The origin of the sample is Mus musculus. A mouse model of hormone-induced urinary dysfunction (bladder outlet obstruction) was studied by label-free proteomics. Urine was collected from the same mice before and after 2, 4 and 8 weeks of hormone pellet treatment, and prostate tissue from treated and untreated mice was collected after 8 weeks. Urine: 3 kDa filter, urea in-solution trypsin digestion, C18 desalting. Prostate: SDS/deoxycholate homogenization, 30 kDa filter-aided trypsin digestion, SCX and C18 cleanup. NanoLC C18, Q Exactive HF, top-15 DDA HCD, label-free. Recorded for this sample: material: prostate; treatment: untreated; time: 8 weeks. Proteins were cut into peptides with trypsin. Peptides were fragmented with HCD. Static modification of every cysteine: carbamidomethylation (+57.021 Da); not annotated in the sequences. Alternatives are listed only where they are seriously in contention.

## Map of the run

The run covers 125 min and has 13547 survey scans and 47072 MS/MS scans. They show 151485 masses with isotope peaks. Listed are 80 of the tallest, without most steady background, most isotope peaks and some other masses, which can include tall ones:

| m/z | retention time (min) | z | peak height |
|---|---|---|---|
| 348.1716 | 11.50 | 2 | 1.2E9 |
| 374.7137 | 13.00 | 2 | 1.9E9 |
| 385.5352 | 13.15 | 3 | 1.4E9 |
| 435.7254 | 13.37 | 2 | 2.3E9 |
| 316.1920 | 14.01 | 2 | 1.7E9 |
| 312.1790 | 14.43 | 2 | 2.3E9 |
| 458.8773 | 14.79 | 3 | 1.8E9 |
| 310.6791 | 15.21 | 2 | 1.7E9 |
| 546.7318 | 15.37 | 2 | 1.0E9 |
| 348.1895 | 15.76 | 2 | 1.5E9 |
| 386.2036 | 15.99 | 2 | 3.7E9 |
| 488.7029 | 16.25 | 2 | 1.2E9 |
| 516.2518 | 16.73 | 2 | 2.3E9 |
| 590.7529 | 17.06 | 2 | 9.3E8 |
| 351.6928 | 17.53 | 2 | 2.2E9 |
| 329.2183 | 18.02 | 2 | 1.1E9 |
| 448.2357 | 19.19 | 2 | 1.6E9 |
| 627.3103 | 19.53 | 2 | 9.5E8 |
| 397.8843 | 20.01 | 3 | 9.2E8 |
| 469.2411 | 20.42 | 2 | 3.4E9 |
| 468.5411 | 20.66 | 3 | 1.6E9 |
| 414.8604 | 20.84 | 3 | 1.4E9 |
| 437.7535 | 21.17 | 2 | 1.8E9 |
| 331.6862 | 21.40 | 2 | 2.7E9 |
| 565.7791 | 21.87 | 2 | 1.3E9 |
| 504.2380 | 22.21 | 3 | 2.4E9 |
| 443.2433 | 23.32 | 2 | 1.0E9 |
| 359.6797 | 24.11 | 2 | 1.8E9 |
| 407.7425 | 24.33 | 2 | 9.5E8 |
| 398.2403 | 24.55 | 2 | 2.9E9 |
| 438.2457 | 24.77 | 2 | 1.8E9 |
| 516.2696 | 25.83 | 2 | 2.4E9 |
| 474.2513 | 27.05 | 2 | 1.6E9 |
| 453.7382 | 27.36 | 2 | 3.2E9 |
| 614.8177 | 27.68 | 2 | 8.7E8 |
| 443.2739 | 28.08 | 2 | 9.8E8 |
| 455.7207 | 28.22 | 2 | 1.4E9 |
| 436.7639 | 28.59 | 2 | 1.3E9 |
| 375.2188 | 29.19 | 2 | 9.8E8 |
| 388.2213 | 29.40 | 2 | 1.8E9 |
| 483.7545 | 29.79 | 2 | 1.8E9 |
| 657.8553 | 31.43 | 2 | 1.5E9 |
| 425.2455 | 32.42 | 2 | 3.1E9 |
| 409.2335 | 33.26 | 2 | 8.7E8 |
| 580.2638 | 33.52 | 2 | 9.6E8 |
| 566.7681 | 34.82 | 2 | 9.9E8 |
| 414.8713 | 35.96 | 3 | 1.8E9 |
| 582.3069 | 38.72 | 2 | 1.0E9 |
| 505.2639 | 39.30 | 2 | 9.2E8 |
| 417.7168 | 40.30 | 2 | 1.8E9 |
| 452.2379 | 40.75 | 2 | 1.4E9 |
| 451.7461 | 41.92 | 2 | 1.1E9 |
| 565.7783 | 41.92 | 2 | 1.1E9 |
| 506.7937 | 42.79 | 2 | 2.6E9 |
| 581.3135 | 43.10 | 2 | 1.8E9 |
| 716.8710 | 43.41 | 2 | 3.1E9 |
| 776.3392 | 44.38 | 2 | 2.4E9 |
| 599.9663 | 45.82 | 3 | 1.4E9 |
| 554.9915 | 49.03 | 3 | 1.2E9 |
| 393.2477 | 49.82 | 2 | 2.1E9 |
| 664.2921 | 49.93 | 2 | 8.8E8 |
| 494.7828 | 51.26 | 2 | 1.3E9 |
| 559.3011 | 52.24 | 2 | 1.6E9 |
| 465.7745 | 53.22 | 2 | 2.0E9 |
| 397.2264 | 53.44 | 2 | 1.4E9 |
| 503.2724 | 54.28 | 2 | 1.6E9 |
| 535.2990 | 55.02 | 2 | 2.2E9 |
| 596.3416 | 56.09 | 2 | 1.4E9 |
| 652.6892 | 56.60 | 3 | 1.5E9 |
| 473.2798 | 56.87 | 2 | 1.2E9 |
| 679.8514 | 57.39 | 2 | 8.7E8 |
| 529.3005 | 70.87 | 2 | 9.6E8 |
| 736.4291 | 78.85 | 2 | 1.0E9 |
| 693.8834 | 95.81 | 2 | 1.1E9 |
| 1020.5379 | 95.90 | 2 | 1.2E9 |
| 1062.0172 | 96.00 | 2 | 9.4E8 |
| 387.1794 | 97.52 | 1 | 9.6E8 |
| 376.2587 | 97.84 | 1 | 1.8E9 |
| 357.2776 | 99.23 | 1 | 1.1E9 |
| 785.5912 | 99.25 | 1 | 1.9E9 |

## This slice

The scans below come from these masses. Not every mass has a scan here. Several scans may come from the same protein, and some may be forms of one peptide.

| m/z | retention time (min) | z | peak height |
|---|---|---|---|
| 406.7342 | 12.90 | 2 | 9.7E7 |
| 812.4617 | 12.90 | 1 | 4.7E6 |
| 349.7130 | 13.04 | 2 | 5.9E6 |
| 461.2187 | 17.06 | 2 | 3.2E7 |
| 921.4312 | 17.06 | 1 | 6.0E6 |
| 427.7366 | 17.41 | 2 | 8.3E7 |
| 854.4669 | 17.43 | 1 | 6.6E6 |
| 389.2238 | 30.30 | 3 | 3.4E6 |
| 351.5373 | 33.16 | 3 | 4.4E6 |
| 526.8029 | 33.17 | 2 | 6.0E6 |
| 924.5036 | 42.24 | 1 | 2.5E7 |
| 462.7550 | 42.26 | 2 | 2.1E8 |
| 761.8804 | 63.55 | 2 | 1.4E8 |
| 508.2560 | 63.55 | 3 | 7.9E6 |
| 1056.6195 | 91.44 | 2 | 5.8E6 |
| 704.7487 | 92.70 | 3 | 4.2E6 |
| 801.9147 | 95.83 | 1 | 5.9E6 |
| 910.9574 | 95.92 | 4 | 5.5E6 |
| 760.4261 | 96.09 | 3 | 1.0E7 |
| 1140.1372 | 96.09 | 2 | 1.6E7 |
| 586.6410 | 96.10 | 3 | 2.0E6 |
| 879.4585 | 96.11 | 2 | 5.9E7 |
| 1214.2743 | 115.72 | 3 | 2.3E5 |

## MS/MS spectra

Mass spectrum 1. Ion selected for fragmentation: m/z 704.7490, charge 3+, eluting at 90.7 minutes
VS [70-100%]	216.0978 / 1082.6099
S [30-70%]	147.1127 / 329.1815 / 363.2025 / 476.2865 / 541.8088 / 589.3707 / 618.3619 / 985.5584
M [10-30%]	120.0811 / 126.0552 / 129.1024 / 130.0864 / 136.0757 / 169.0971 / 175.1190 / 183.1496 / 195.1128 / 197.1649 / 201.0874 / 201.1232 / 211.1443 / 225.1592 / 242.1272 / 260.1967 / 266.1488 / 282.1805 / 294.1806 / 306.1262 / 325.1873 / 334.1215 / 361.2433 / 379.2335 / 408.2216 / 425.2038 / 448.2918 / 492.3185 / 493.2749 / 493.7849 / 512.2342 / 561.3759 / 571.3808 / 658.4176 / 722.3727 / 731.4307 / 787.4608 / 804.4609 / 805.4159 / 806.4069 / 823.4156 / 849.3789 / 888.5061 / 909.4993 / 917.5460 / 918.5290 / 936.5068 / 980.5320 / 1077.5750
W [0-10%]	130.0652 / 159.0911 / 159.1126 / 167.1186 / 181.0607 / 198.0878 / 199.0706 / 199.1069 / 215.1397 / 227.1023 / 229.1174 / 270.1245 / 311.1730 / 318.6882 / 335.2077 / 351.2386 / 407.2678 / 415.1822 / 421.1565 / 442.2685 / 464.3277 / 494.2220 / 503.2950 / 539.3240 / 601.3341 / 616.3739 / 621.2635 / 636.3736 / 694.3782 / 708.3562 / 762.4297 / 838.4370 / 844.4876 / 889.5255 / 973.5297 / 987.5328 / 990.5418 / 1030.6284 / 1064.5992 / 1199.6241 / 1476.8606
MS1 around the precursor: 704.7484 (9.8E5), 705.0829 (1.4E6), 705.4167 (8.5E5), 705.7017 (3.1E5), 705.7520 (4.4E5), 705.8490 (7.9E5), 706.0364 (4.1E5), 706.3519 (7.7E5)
Sequences that fit: {"SQLLPPPALLPPTESPITIK": 0.99}
Fragment annotation: 129.10 = y1-H2O | 130.09 = y1-NH3 | 147.11 = y1 | 167.12 = internal PP-CO | 169.10 = internal PA | 183.15 = internal LP-CO | 195.11 = internal PP | 198.09 = b2-H2O | 199.07 = b2-NH3 | 199.11 = internal PT | 211.14 = internal LP | 215.14 = internal IT | 216.10 = b2 | 260.20 = y2 | 266.15 = internal PPA | 282.18 = internal PAL | 311.17 = b3-H2O | 329.18 = b3 | 361.24 = y3 | 363.20 = internal PPPA | 379.23 = internal PPAL | 415.18 = internal PTES | 425.20 = internal PPTE | 442.27 = b4 | 476.29 = internal PPPAL | 492.32 = internal PPALL | 512.23 = internal PPTES | 539.32 = b5 | 541.81 = y10^2 | 571.38 = y5 | 589.37 = internal PPPALL | 618.36 = b6-H2O | 636.37 = b6 | 658.42 = y6 | 787.46 = y7 | 804.46 = b8 | 888.51 = y8 | 917.55 = b9 | 985.56 = y9 | 1030.63 = b10 | 1064.60 = y10-H2O | 1082.61 = y10 | 1476.86 = y14

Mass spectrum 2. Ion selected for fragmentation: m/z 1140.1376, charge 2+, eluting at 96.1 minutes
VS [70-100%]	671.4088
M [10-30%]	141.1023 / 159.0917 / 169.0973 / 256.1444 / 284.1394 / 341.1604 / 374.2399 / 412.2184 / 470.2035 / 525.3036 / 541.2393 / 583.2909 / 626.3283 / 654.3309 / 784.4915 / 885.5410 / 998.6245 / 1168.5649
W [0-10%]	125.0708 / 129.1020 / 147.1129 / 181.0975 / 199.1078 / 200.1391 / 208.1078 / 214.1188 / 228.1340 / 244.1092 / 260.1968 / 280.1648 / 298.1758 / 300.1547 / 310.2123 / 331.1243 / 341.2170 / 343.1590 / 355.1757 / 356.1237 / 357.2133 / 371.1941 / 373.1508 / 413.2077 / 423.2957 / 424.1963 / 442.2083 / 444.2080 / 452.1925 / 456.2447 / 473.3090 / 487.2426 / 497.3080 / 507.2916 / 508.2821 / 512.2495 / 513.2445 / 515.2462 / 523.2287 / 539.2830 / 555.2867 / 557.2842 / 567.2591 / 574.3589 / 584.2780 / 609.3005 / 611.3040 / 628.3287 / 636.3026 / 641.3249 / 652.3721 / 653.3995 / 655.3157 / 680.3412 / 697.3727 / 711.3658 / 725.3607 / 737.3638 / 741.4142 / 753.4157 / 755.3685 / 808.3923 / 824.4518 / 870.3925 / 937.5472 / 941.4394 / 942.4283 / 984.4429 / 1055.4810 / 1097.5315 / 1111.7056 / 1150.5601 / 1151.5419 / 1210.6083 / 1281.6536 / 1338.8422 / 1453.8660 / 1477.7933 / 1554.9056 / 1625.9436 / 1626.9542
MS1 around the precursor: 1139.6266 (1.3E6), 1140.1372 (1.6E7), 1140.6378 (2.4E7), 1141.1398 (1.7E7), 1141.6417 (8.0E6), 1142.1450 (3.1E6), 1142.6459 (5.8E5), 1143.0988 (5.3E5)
Sequences that fit: {"APWGELATDNIILTIPTVNLK": 0.99}
Fragment annotation: 129.10 = y1-H2O | 141.10 = a2 | 147.11 = y1 | 159.09 = W immonium | 169.10 = b2 | 181.10 = internal PT-H2O | 199.11 = internal PT | 200.14 = internal NI-CO | 214.12 = internal VN | 228.13 = internal NI | 244.11 = internal WG | 256.14 = internal PW-CO | 260.20 = y2 | 280.16 = internal PTV-H2O | 284.14 = internal PW | 298.18 = internal PTV | 300.15 = internal GEL | 331.12 = internal TDN | 341.16 = internal PWG | 341.22 = internal NII | 343.16 = internal DNI | 355.18 = b3 | 357.21 = y3-NH3 | 371.19 = internal GELA | 373.15 = internal WGE | 374.24 = y3 | 412.22 = internal PTVN | 444.21 = internal TDNI | 456.24 = internal DNII | 470.20 = internal PWGE | 473.31 = y4 | 513.24 = a5 | 523.23 = b5-H2O | 525.30 = internal PTVNL | 541.24 = b5 | 574.36 = y5 | 583.29 = internal PWGEL | 626.33 = a6 | 653.40 = y6-H2O | 654.33 = b6 | 671.41 = y6 | 725.36 = b7 | 784.49 = y7 | 808.39 = b8-H2O | 885.54 = y8 | 941.44 = b9 | 998.62 = y9 | 1055.48 = b10 | 1111.71 = y10 | 1150.56 = b11-H2O | 1151.54 = b11-NH3 | 1168.56 = b11 | 1281.65 = b12 | 1338.84 = y12 | 1453.87 = y13 | 1554.91 = y14 | 1625.94 = y15 | 1626.95 = y15 13C

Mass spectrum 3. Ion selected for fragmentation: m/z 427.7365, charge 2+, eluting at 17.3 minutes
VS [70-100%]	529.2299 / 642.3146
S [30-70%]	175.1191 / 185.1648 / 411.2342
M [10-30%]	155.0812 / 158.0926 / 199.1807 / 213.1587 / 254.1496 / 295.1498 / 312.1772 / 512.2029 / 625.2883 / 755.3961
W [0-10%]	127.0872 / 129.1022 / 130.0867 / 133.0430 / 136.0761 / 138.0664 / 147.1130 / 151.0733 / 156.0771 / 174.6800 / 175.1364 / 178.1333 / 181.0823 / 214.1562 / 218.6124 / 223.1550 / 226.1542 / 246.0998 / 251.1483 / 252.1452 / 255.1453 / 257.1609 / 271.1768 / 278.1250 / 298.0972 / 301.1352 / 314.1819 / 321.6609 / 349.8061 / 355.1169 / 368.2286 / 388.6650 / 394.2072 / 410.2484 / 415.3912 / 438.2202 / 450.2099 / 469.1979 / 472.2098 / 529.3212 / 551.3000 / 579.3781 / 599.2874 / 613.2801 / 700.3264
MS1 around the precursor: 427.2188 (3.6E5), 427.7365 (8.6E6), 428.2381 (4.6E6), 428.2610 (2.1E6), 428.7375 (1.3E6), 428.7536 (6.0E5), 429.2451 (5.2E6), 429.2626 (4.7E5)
Sequences that fit: {"VLIGCHR": 0.99}
Fragment annotation: 133.04 = C(cam) immonium | 158.09 = y1-NH3 | 175.12 = y1 | 185.16 = a2 | 213.16 = b2 | 295.15 = y2-NH3 | 298.10 = internal CH | 312.18 = y2 | 321.66 = y5^2 | 355.12 = internal GCH | 472.21 = y3 | 512.20 = y4-NH3 | 529.23 = y4 | 625.29 = y5-NH3 | 642.31 = y5 | 755.40 = y6

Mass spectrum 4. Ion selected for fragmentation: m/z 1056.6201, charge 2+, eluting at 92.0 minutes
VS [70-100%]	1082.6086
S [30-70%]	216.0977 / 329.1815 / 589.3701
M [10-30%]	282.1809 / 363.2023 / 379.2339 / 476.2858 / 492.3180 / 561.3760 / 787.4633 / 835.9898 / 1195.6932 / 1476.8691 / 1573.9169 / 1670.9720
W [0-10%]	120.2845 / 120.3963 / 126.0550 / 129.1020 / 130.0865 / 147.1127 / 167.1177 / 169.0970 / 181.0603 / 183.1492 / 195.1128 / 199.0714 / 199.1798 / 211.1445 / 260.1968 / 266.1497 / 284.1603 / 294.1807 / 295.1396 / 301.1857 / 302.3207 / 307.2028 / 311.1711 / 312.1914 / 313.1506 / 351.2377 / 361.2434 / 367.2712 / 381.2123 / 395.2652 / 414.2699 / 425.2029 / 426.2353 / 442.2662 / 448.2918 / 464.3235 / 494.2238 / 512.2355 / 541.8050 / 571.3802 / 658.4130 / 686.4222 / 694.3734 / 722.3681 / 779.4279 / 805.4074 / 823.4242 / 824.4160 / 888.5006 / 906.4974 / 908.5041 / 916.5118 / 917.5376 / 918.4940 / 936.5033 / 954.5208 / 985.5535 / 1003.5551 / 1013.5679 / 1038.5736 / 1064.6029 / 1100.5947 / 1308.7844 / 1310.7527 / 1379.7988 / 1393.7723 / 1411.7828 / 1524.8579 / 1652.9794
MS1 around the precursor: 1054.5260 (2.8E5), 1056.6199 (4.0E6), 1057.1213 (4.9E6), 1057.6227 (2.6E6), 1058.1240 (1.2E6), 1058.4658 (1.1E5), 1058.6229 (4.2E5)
The same neutral mass as scan 1, in a different charge state. Shared peaks include scan 1's y3, y5, y6, y8, y9, y10, y10^2 and y14.
Sequences that fit: {"SQLLPPPALLPPTESPITIK": 0.99}
Fragment annotation: 129.10 = y1-H2O | 130.09 = y1-NH3 | 147.11 = y1 | 167.12 = internal PP-CO | 169.10 = internal PA | 183.15 = internal LP-CO | 195.11 = internal PP | 199.07 = b2-NH3 | 211.14 = internal LP | 216.10 = b2 | 260.20 = y2 | 266.15 = internal PPA | 282.18 = internal PAL | 294.18 = internal PIT-H2O | 301.19 = a3 | 311.17 = b3-H2O | 312.19 = internal PIT | 329.18 = b3 | 361.24 = y3 | 363.20 = internal PPPA | 379.23 = internal PPAL | 395.27 = internal PALL | 414.27 = a4 | 425.20 = internal PPTE | 442.27 = b4 | 476.29 = internal PPPAL | 492.32 = internal PPALL | 512.24 = internal PPTES | 541.81 = y10^2 | 571.38 = y5 | 589.37 = internal PPPALL | 658.41 = y6 | 835.99 = y16^2 | 888.50 = y8 | 917.54 = b9 | 985.55 = y9 | 1064.60 = y10-H2O | 1082.61 = y10 | 1195.69 = y11 | 1308.78 = y12 | 1476.87 = y14 | 1573.92 = y15 | 1670.97 = y16

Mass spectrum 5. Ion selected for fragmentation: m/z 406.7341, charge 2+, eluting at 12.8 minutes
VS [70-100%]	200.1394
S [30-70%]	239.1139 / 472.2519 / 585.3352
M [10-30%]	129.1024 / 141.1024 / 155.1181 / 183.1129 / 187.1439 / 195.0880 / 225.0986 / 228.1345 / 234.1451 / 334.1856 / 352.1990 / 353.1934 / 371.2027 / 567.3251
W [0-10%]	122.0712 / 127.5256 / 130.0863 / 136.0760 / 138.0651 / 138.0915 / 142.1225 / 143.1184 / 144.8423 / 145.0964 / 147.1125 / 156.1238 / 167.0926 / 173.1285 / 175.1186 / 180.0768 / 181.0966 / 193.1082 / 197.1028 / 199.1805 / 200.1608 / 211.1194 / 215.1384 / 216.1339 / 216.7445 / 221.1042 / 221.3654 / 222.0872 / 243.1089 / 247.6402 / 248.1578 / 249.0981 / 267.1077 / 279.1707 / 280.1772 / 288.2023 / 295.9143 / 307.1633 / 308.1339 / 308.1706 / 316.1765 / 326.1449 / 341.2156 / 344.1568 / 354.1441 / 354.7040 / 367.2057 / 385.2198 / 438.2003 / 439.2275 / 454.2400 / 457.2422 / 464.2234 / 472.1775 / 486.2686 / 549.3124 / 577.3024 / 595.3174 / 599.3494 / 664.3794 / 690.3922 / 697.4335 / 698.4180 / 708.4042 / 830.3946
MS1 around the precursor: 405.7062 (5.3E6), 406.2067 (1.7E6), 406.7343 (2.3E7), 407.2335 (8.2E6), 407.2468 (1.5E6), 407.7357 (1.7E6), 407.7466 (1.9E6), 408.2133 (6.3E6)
Sequences that fit: {"NLITHSK": 0.99}
Fragment annotation: 129.10 = y1-H2O | 130.09 = y1-NH3 | 147.11 = y1 | 187.14 = internal IT-CO | 197.10 = internal HS-CO | 200.14 = a2 | 211.12 = internal TH-CO | 215.14 = internal IT | 216.13 = y2-H2O | 221.10 = internal TH-H2O | 225.10 = internal HS | 228.13 = b2 | 234.15 = y2 | 239.11 = internal TH | 308.13 = internal THS-H2O | 326.14 = internal THS | 334.19 = internal ITH-H2O | 341.22 = b3 | 352.20 = internal ITH | 353.19 = y3-H2O | 371.20 = y3 | 439.23 = internal ITHS | 454.24 = y4-H2O | 472.25 = y4 | 567.33 = y5-H2O | 585.34 = y5 | 698.42 = y6

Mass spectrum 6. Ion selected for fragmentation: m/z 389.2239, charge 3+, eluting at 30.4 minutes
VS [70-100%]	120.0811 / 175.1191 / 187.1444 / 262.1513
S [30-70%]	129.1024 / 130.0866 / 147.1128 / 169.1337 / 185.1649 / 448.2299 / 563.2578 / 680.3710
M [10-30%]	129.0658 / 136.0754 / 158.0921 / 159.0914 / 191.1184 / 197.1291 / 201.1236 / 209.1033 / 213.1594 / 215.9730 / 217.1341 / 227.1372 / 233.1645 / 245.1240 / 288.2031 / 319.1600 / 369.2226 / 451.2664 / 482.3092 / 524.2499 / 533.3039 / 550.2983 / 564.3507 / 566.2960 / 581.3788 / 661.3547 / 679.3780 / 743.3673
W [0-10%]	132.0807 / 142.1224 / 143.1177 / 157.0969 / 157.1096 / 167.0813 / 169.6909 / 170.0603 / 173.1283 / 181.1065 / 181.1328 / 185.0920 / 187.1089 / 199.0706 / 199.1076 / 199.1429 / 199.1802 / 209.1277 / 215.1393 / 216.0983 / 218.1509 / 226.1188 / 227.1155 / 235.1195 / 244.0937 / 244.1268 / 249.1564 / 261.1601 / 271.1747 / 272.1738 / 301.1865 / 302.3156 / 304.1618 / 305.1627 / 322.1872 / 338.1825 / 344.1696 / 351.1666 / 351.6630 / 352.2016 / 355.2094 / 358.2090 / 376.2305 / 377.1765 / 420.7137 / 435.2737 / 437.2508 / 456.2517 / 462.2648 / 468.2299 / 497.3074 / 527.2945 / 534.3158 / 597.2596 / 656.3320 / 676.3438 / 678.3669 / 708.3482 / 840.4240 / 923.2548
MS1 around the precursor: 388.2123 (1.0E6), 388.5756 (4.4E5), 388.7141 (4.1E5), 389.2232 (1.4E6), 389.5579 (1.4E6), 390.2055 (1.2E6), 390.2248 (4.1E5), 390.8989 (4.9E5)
Sequences that fit: {"VLLPSEATHAK": 0.99}
Fragment annotation: 129.10 = y1-H2O | 130.09 = y1-NH3 | 147.11 = y1 | 185.16 = a2 | 201.12 = y2-NH3 | 213.16 = b2 | 218.15 = y2 | 338.18 = y3-NH3 | 355.21 = y3 | 420.71 = y8^2 | 456.25 = y4 | 527.29 = y5 | 656.33 = y6 | 743.37 = y7 | 840.42 = y8

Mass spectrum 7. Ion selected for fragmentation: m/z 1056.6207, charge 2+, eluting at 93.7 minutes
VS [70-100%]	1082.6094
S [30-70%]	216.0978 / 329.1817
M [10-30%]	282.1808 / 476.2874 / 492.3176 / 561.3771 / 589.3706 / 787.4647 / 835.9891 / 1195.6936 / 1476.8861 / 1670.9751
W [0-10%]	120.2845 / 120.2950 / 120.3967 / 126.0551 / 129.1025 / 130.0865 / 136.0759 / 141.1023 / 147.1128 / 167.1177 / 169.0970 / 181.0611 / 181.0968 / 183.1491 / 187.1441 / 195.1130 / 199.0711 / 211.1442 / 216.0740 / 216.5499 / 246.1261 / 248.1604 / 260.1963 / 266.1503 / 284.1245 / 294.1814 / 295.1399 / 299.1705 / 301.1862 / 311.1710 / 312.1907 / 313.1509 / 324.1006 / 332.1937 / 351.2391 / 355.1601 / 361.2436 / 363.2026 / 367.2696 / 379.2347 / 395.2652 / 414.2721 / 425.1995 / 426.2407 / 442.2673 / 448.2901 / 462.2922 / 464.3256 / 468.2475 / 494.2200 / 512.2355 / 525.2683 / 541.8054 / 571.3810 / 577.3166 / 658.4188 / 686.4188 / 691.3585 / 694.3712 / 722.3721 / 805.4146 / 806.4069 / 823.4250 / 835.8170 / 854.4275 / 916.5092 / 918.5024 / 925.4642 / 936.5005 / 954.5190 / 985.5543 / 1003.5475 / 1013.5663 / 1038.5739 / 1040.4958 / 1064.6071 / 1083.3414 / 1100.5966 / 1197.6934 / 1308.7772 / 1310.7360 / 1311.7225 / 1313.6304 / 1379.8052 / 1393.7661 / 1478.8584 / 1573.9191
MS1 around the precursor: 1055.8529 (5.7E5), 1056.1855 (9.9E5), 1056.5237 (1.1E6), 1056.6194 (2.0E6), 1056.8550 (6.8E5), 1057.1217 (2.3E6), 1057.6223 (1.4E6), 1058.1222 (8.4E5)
Same precursor as scan 4, but 2 min later. Recurring here: scan 4's y9, y10, y10^2, y11, y12, y15, y16 and y16^2.
Sequences that fit: {"SQLLPPPALLPPTESPITIK": 0.99}
Fragment annotation: 129.10 = y1-H2O | 130.09 = y1-NH3 | 141.10 = internal PA-CO | 147.11 = y1 | 167.12 = internal PP-CO | 169.10 = internal PA | 183.15 = internal LP-CO | 195.11 = internal PP | 199.07 = b2-NH3 | 211.14 = internal LP | 216.10 = b2 | 260.20 = y2 | 266.15 = internal PPA | 282.18 = internal PAL | 294.18 = internal PIT-H2O | 301.19 = a3 | 311.17 = b3-H2O | 312.19 = internal PIT | 329.18 = b3 | 361.24 = y3 | 363.20 = internal PPPA | 379.23 = internal PPAL | 395.27 = internal PALL | 414.27 = a4 | 425.20 = internal PPTE | 442.27 = b4 | 476.29 = internal PPPAL | 492.32 = internal PPALL | 512.24 = internal PPTES | 541.81 = y10^2 | 571.38 = y5 | 589.37 = internal PPPALL | 658.42 = y6 | 787.46 = y7 | 835.99 = y16^2 | 985.55 = y9 | 1064.61 = y10-H2O | 1082.61 = y10 | 1195.69 = y11 | 1308.78 = y12 | 1379.81 = y13 | 1573.92 = y15 | 1670.98 = y16

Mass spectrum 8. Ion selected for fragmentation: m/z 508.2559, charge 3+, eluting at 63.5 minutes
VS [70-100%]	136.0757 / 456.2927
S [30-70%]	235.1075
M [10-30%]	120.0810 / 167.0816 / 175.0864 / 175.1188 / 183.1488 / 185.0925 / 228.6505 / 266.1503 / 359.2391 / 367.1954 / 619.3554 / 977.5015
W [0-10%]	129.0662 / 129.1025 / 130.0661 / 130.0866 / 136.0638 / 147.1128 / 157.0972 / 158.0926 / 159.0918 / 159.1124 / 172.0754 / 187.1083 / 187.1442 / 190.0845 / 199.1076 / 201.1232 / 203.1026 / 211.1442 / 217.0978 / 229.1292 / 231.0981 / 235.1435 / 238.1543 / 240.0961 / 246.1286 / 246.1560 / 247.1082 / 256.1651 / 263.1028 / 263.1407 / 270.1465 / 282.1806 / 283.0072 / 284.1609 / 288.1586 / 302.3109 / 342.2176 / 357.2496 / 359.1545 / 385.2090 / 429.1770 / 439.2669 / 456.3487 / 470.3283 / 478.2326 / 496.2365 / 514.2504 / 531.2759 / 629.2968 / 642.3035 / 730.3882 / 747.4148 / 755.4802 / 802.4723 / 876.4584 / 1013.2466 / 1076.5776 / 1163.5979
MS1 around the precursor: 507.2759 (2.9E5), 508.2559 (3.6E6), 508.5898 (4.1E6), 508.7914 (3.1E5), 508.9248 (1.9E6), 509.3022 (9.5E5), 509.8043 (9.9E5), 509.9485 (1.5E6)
Sequences that fit: {"DFPSVTEQYPIAR": 0.99}
Fragment annotation: 120.08 = F immonium | 136.08 = Y immonium | 157.10 = internal PS-CO | 158.09 = y1-NH3 | 159.11 = internal SV-CO | 167.08 = internal PS-H2O | 175.12 = y1 | 183.15 = internal PI-CO | 185.09 = internal PS | 187.11 = internal SV | 201.12 = internal VT | 203.10 = internal TE-CO | 211.14 = internal PI | 228.65 = y4^2 | 229.13 = y2-NH3 | 231.10 = internal TE | 235.11 = a2 | 246.16 = y2 | 263.10 = b2 | 266.15 = internal PSV-H2O | 282.18 = internal PIA | 284.16 = internal PSV | 342.22 = y3-NH3 | 359.15 = internal TEQ | 359.24 = y3 | 385.21 = internal PSVT | 429.18 = b4-H2O | 439.27 = y4-NH3 | 456.29 = y4 | 514.25 = internal PSVTE | 619.36 = y5 | 629.30 = b6-H2O | 730.39 = y6-NH3 | 747.41 = y6 | 876.46 = y7 | 977.50 = y8 | 1076.58 = y9 | 1163.60 = y10

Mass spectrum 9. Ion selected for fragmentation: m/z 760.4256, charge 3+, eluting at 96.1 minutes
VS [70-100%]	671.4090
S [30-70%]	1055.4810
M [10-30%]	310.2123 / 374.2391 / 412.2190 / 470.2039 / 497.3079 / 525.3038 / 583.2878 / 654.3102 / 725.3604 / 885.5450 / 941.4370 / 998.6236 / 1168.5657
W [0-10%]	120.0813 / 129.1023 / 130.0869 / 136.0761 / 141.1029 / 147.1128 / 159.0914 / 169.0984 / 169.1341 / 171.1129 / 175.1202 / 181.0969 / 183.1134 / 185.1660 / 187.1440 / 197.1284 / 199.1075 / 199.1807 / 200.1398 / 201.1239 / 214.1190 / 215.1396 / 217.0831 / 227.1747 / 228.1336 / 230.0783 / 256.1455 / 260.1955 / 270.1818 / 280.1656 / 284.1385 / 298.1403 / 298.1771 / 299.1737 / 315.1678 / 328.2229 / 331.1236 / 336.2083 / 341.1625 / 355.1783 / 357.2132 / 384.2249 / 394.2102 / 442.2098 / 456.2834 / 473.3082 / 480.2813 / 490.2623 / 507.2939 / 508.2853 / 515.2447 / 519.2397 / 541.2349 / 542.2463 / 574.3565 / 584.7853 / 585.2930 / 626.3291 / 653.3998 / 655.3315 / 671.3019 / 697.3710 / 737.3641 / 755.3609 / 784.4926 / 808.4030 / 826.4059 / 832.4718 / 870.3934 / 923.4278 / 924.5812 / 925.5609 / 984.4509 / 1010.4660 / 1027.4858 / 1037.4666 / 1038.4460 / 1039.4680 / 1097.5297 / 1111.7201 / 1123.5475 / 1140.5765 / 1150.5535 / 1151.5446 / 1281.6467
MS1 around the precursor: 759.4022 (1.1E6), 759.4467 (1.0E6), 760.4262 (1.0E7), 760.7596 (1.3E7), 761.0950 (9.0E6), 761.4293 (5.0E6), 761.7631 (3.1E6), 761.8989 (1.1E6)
The same neutral mass as scan 2, at another charge and at about the same time. The peaks in common include that scan's y3, y4, y5, y6, y7, y8, y9 and y10.
Sequences that fit: {"APWGELATDNIILTIPTVNLK": 0.99}
Fragment annotation: 129.10 = y1-H2O | 130.09 = y1-NH3 | 141.10 = a2 | 147.11 = y1 | 159.09 = W immonium | 169.10 = b2 | 171.11 = internal PT-CO | 181.10 = internal PT-H2O | 183.11 = internal TV-H2O | 187.14 = internal LT-CO | 197.13 = internal LT-H2O | 199.11 = internal PT | 199.18 = internal II-CO | 200.14 = internal NI-CO | 201.12 = internal TV | 214.12 = internal VN | 215.14 = internal LT | 217.08 = internal TD | 227.17 = internal II | 228.13 = internal NI | 230.08 = internal DN | 256.15 = internal PW-CO | 260.20 = y2 | 280.17 = internal PTV-H2O | 284.14 = internal PW | 298.18 = internal PTV | 310.21 = internal ILT-H2O | 315.17 = internal TVN | 328.22 = internal ILT | 331.12 = internal TDN | 336.21 = y6^2 | 341.16 = internal PWG | 355.18 = b3 | 357.21 = y3-NH3 | 374.24 = y3 | 412.22 = internal PTVN | 456.28 = y4-NH3 | 470.20 = internal PWGE | 473.31 = y4 | 525.30 = internal PTVNL | 541.23 = b5 | 574.36 = y5 | 583.29 = internal PWGEL | 653.40 = y6-H2O | 671.41 = y6 | 697.37 = a7 | 725.36 = b7 | 784.49 = y7 | 808.40 = b8-H2O | 826.41 = b8 | 885.55 = y8 | 923.43 = b9-H2O | 941.44 = b9 | 998.62 = y9 | 1027.49 = a10 | 1037.47 = b10-H2O | 1038.45 = b10-NH3 | 1055.48 = b10 | 1111.72 = y10 | 1140.58 = a11 | 1150.55 = b11-H2O | 1151.54 = b11-NH3 | 1168.57 = b11 | 1281.65 = b12

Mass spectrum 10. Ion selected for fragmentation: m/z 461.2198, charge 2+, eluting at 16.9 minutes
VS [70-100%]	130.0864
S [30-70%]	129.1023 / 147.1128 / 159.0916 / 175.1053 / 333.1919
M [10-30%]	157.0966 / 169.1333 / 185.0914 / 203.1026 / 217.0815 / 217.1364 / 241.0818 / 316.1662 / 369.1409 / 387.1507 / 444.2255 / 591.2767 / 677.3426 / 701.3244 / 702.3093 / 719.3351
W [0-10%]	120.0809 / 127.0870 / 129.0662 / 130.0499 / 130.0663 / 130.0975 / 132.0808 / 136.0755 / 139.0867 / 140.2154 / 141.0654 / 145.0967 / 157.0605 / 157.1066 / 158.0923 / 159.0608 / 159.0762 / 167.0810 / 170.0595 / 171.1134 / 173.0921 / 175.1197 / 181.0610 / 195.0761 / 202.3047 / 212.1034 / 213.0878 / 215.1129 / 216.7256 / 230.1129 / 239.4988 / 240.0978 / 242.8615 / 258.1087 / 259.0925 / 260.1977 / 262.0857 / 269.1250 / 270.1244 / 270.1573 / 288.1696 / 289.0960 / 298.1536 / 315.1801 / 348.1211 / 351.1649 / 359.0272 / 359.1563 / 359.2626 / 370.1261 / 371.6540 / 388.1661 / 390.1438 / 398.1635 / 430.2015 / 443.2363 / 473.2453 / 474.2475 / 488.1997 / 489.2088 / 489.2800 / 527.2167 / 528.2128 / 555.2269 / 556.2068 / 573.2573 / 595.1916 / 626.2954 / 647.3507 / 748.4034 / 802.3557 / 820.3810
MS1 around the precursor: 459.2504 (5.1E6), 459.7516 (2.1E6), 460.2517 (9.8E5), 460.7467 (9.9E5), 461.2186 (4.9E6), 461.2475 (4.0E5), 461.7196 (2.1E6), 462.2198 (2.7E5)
Sequences that fit: {"TTQEEWK": 0.98}
Fragment annotation: 129.10 = y1-H2O | 130.09 = y1-NH3 | 147.11 = y1 | 159.09 = W immonium | 175.11 = a2 | 185.09 = b2-H2O | 203.10 = b2 | 212.10 = internal TQ-H2O | 230.11 = internal TQ | 240.10 = internal QE-H2O | 241.08 = internal EE-H2O | 258.11 = internal QE | 259.09 = internal EE | 315.18 = y2-H2O | 316.17 = y2-NH3 | 333.19 = y2 | 351.16 = y5-H2O^2 | 359.16 = internal TQE | 369.14 = internal QEE-H2O | 387.15 = internal QEE | 444.23 = y3-H2O | 488.20 = internal TQEE | 591.28 = y4 | 701.32 = y5-H2O | 702.31 = y5-NH3 | 719.34 = y5 | 820.38 = y6

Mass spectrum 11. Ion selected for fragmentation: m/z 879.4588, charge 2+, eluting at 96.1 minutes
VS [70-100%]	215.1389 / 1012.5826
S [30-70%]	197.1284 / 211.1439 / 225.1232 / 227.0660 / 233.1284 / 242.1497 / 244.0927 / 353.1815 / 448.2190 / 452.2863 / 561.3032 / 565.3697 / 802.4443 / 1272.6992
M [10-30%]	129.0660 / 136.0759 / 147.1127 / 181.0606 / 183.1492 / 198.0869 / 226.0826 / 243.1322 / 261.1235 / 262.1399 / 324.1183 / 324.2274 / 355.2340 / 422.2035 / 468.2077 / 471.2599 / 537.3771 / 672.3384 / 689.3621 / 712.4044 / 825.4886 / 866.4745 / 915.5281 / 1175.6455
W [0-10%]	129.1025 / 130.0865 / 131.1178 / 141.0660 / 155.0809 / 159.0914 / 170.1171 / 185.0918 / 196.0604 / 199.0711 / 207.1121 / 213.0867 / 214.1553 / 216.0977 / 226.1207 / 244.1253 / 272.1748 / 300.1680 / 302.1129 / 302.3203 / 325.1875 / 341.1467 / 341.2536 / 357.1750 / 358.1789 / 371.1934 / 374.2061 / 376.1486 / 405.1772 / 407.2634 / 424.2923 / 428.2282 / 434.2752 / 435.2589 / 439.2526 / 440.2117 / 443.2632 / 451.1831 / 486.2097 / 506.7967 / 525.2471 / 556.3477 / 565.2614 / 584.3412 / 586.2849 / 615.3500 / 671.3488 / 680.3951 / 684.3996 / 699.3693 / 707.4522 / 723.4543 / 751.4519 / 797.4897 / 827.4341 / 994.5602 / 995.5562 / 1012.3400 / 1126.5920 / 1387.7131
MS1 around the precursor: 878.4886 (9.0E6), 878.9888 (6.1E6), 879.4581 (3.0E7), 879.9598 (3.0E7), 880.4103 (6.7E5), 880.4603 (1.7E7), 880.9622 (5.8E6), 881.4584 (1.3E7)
Sequences that fit: {"ELQDPYPLLQLWDK": 0.99}
Fragment annotation: 129.10 = y1-H2O | 130.09 = y1-NH3 | 136.08 = Y immonium | 147.11 = y1 | 159.09 = W immonium | 183.15 = internal PL-CO | 185.09 = internal DP-CO | 211.14 = internal PL | 213.09 = internal DP | 214.16 = internal LQ-CO | 215.14 = a2 | 216.10 = internal QD-CO | 225.12 = b2-H2O | 233.13 = internal PY-CO | 242.15 = internal LQ | 243.13 = b2 | 244.09 = internal QD | 261.12 = internal PY | 262.14 = y2 | 272.17 = internal LW-CO | 300.17 = internal LW | 302.11 = internal WD | 324.23 = internal PLL | 341.15 = internal QDP | 353.18 = b3-H2O | 355.23 = internal LLQ | 357.18 = internal LQD | 358.18 = internal PYP | 371.19 = b3 | 374.21 = internal YPL | 376.15 = internal DPY | 428.23 = internal QLW | 448.22 = y3 | 452.29 = internal PLLQ | 468.21 = b4-H2O | 471.26 = internal PYPL | 506.80 = y8^2 | 561.30 = y4 | 565.26 = b5-H2O | 565.37 = internal PLLQL | 584.34 = internal PYPLL | 671.35 = y5-H2O | 672.34 = y5-NH3 | 689.36 = y5 | 712.40 = internal PYPLLQ | 751.45 = internal PLLQLW | 802.44 = y6 | 915.53 = y7 | 995.56 = y8-NH3 | 1012.58 = y8 | 1175.65 = y9 | 1272.70 = y10 | 1387.71 = y11

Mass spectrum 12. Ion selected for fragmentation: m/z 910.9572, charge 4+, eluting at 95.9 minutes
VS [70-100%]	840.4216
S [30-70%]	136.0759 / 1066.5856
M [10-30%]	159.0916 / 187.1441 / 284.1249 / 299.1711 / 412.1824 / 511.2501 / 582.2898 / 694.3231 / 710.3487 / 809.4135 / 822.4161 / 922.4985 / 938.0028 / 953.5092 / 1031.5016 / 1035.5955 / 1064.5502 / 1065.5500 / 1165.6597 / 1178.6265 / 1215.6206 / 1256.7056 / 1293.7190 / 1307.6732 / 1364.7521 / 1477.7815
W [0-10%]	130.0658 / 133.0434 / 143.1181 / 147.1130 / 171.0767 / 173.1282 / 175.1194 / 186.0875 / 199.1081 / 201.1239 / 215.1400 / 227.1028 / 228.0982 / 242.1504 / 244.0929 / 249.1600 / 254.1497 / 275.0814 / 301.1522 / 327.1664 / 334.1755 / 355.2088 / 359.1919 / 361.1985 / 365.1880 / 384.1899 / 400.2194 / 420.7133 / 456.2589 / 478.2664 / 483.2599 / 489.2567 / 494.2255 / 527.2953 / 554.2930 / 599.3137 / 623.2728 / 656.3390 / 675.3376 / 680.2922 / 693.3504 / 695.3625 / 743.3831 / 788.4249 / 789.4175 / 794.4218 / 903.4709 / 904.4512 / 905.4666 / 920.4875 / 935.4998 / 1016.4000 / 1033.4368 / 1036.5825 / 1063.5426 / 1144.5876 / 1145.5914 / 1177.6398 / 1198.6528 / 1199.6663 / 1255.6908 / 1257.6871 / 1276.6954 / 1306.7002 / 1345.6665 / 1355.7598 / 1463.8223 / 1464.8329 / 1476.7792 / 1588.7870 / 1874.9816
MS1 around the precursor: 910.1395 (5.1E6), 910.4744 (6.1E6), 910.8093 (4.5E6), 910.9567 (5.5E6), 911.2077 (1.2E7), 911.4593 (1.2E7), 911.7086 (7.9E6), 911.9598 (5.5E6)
Relative to scan 6, this peptide measures about 2475.15 Da heavier. Recurring here: that scan's y1, y3, y4, y5, y6, y8 and y8^2.
Sequences that fit: {"ISTDNDNSWVSTGLYLPEGQVAQVLLPSEATHAK": 0.90}
Fragment annotation: 136.08 = Y immonium | 147.11 = y1 | 159.09 = W immonium | 173.13 = a2 | 201.12 = b2 | 284.12 = internal PEG | 299.17 = internal QVA | 334.18 = internal GLY | 355.21 = y3 | 359.19 = internal STGL | 412.18 = internal PEGQ | 420.71 = y8^2 | 456.26 = y4 | 511.25 = internal PEGQV | 527.30 = y5 | 582.29 = internal PEGQVA | 656.34 = y6 | 822.42 = y8-H2O | 840.42 = y8 | 935.50 = y9-H2O | 938.00 = y18^2 | 953.51 = y9 | 1016.40 = b9-NH3 | 1033.44 = b9 | 1066.59 = y10 | 1165.66 = y11 | 1276.70 = y12-NH3 | 1293.72 = y12 | 1364.75 = y13 | 1463.82 = y14 | 1464.83 = y14 13C | 1874.98 = y18

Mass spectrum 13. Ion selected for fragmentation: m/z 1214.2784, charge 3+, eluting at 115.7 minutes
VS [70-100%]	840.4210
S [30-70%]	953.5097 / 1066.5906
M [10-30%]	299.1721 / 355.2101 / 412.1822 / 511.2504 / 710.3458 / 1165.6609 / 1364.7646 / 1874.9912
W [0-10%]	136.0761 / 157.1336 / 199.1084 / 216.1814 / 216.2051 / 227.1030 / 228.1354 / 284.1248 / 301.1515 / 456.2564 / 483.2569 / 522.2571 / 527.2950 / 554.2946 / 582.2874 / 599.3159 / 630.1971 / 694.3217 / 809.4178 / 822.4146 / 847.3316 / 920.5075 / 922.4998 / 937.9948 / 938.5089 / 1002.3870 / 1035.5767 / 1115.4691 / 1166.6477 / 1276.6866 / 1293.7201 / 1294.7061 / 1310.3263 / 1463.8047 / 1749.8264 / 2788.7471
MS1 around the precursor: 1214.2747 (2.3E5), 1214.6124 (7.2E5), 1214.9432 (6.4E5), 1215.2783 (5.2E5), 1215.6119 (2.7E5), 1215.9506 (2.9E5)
Same neutral mass as scan 12, in a different charge state, but 20 min later. Shared peaks include that scan's y9, y10, y11, y12, y13, y14, y18 and y18^2.
Sequences that fit: {"ISTDNDNSWVSTGLYLPEGQVAQVLLPSEATHAK": 0.90}
Fragment annotation: 136.08 = Y immonium | 199.11 = internal PE-CO | 227.10 = internal PE | 228.14 = internal QV | 284.12 = internal PEG | 299.17 = internal QVA | 355.21 = y3 | 412.18 = internal PEGQ | 456.26 = y4 | 511.25 = internal PEGQV | 527.30 = y5 | 582.29 = internal PEGQVA | 822.41 = y8-H2O | 840.42 = y8 | 847.33 = b8 | 937.99 = y18^2 | 953.51 = y9 | 1066.59 = y10 | 1115.47 = b10-NH3 | 1165.66 = y11 | 1276.69 = y12-NH3 | 1293.72 = y12 | 1364.76 = y13 | 1463.80 = y14 | 1874.99 = y18

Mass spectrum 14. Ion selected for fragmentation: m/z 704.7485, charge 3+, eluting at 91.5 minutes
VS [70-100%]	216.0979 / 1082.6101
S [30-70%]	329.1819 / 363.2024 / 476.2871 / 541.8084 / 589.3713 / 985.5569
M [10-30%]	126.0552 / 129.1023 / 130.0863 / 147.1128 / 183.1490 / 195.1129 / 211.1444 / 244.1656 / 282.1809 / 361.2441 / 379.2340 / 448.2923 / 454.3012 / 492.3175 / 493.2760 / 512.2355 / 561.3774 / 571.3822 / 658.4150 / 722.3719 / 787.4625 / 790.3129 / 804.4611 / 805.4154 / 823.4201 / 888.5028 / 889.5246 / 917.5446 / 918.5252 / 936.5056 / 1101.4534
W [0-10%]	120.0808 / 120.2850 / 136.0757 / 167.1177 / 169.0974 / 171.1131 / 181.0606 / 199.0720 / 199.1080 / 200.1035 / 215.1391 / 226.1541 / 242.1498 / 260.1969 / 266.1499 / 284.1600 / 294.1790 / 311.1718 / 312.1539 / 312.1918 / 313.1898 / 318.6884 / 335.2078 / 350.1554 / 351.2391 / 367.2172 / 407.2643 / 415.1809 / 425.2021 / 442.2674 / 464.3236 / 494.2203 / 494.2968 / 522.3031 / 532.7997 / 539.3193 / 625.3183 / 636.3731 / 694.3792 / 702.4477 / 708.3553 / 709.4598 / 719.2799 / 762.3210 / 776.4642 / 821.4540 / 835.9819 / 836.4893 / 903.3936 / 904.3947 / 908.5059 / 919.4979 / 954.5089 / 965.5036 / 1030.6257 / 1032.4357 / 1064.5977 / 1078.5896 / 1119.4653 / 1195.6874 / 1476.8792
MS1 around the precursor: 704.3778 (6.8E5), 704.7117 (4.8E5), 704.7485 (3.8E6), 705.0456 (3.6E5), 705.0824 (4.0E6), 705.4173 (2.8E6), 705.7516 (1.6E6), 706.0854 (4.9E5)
Same precursor as scan 1. Shared peaks include that scan's y5, y6, y7, y8, y9, y10, y10^2 and y14.
Sequences that fit: {"SQLLPPPALLPPTESPITIK": 0.99}
Fragment annotation: 129.10 = y1-H2O | 130.09 = y1-NH3 | 147.11 = y1 | 167.12 = internal PP-CO | 169.10 = internal PA | 171.11 = internal PT-CO | 183.15 = internal LP-CO | 195.11 = internal PP | 199.07 = b2-NH3 | 199.11 = internal PT | 211.14 = internal LP | 215.14 = internal IT | 216.10 = b2 | 242.15 = internal QL | 260.20 = y2 | 266.15 = internal PPA | 282.18 = internal PAL | 294.18 = internal PIT-H2O | 311.17 = b3-H2O | 312.15 = b3-NH3 | 312.19 = internal PIT | 329.18 = b3 | 361.24 = y3 | 363.20 = internal PPPA | 379.23 = internal PPAL | 415.18 = internal PTES | 425.20 = internal PPTE | 442.27 = b4 | 476.29 = internal PPPAL | 492.32 = internal PPALL | 512.24 = internal PPTES | 532.80 = y10-H2O^2 | 539.32 = b5 | 541.81 = y10^2 | 571.38 = y5 | 589.37 = internal PPPALL | 625.32 = internal PTESPI | 636.37 = b6 | 658.42 = y6 | 776.46 = a8 | 787.46 = y7 | 804.46 = b8 | 888.50 = y8 | 917.54 = b9 | 985.56 = y9 | 1030.63 = b10 | 1064.60 = y10-H2O | 1082.61 = y10 | 1195.69 = y11 | 1476.88 = y14

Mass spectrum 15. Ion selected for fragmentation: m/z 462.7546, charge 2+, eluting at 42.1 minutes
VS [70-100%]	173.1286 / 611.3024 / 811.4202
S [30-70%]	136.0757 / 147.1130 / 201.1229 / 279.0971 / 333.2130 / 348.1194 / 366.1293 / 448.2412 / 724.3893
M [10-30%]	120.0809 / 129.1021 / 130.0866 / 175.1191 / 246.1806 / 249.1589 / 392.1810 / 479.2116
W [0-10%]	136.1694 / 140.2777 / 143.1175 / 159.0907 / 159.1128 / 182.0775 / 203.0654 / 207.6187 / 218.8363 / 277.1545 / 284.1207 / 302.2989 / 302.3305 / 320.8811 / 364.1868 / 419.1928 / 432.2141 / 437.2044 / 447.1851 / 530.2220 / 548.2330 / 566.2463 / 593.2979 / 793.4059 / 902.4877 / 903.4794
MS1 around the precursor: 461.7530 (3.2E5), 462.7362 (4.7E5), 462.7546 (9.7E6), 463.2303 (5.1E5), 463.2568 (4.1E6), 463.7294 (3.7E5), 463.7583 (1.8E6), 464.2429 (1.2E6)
Sequences that fit: {"ISIYDSVK": 0.99}
Fragment annotation: 129.10 = y1-H2O | 130.09 = y1-NH3 | 136.08 = Y immonium | 147.11 = y1 | 173.13 = a2 | 201.12 = b2 | 203.07 = internal DS | 246.18 = y2 | 249.16 = internal IY-CO | 277.15 = internal IY | 279.10 = internal YD | 333.21 = y3 | 348.12 = internal YDS-H2O | 364.19 = internal SIY | 366.13 = internal YDS | 392.18 = internal IYD | 448.24 = y4 | 479.21 = internal SIYD | 593.30 = y5-H2O | 611.30 = y5 | 724.39 = y6 | 793.41 = y7-H2O | 811.42 = y7

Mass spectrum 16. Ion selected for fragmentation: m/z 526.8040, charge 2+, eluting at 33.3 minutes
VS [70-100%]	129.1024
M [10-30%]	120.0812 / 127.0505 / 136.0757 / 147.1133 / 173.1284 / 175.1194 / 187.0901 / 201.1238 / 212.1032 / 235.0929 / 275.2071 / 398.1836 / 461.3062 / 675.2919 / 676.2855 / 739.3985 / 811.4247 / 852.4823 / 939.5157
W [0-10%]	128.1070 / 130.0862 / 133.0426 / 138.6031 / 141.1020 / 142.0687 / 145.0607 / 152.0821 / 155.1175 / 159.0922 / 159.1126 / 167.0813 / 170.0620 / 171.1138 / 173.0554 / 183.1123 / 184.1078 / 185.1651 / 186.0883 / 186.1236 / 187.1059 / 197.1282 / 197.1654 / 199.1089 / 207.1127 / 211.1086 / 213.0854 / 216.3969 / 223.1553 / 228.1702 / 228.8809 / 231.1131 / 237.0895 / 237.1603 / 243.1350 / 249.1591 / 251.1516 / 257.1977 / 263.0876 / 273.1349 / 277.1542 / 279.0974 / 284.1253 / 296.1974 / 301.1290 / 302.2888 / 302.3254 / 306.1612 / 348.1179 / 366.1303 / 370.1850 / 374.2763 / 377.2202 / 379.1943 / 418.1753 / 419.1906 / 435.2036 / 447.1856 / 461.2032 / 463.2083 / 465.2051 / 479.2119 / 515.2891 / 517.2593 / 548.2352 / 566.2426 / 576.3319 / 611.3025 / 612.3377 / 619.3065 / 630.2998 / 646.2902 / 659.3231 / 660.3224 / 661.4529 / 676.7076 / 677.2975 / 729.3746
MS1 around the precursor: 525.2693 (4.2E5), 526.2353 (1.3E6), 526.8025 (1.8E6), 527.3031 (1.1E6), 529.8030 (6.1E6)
Compared with scan 15, the neutral mass is about 128.10 Da heavier. Shared peaks include scan 15's b2 and y1. Shifted by that mass: scan 15's y2 to 374.28 (y3 here), y3 to 461.31 (y4 here), y4 to 576.33 (y5 here), y5 to 739.40 (y6 here), y6 to 852.48 (y7 here).
Sequences that fit: {"ISIYDSVKK": 0.99}
Fragment annotation: 129.10 = y1-H2O | 130.09 = y1-NH3 | 136.08 = Y immonium | 147.11 = y1 | 173.13 = a2 | 183.11 = b2-H2O | 201.12 = b2 | 257.20 = y2-H2O | 275.21 = y2 | 296.20 = b3-H2O | 348.12 = internal YDS-H2O | 366.13 = internal YDS | 374.28 = y3 | 461.31 = y4 | 479.21 = internal SIYD | 576.33 = y5 | 739.40 = y6 | 852.48 = y7 | 939.52 = y8

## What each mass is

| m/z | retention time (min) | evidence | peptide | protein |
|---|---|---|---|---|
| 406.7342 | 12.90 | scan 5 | NLITHSK | Tcaf3 |
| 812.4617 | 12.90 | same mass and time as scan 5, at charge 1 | NLITHSK | Tcaf3 |
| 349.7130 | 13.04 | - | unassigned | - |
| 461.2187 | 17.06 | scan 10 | TTQEEWK | Tcaf3 |
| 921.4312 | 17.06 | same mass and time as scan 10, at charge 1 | TTQEEWK | Tcaf3 |
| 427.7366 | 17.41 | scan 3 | VLIGCHR | Tcaf3 |
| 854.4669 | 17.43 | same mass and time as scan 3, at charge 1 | VLIGCHR | Tcaf3 |
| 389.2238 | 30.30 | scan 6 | VLLPSEATHAK | Tcaf3 |
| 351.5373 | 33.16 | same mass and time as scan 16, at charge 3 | ISIYDSVKK | Tcaf3 |
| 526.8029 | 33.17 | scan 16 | ISIYDSVKK | Tcaf3 |
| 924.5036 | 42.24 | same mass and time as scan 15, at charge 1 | ISIYDSVK | Tcaf3 |
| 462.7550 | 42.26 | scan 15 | ISIYDSVK | Tcaf3 |
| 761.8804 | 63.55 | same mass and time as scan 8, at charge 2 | DFPSVTEQYPIAR | Tcaf3 |
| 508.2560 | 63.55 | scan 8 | DFPSVTEQYPIAR | Tcaf3 |
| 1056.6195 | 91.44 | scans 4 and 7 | SQLLPPPALLPPTESPITIK | Tcaf3 |
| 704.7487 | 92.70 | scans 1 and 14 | SQLLPPPALLPPTESPITIK | Tcaf3 |
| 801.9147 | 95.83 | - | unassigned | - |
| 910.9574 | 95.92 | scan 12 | ISTDNDNSWVSTGLYLPEGQVAQVLLPSEATHAK | Tcaf3 |
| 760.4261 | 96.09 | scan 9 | APWGELATDNIILTIPTVNLK | Tcaf3 |
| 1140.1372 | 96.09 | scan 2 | APWGELATDNIILTIPTVNLK | Tcaf3 |
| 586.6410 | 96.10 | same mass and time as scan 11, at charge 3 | ELQDPYPLLQLWDK | Tcaf3 |
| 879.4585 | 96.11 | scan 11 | ELQDPYPLLQLWDK | Tcaf3 |
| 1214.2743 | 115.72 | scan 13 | ISTDNDNSWVSTGLYLPEGQVAQVLLPSEATHAK | Tcaf3 |

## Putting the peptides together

- Scans 1, 2, 3, 4, 5, 6, 7, 8, 9, 10, 11, 12, 13, 14, 15 and 16: 11 peptides of TRPM8 channel-associated factor 3 (Tcaf3, Q6QR59). These scans cover residues 455-463, 473-485, 507-560, 563-569 and 636-684 of its 914 residues.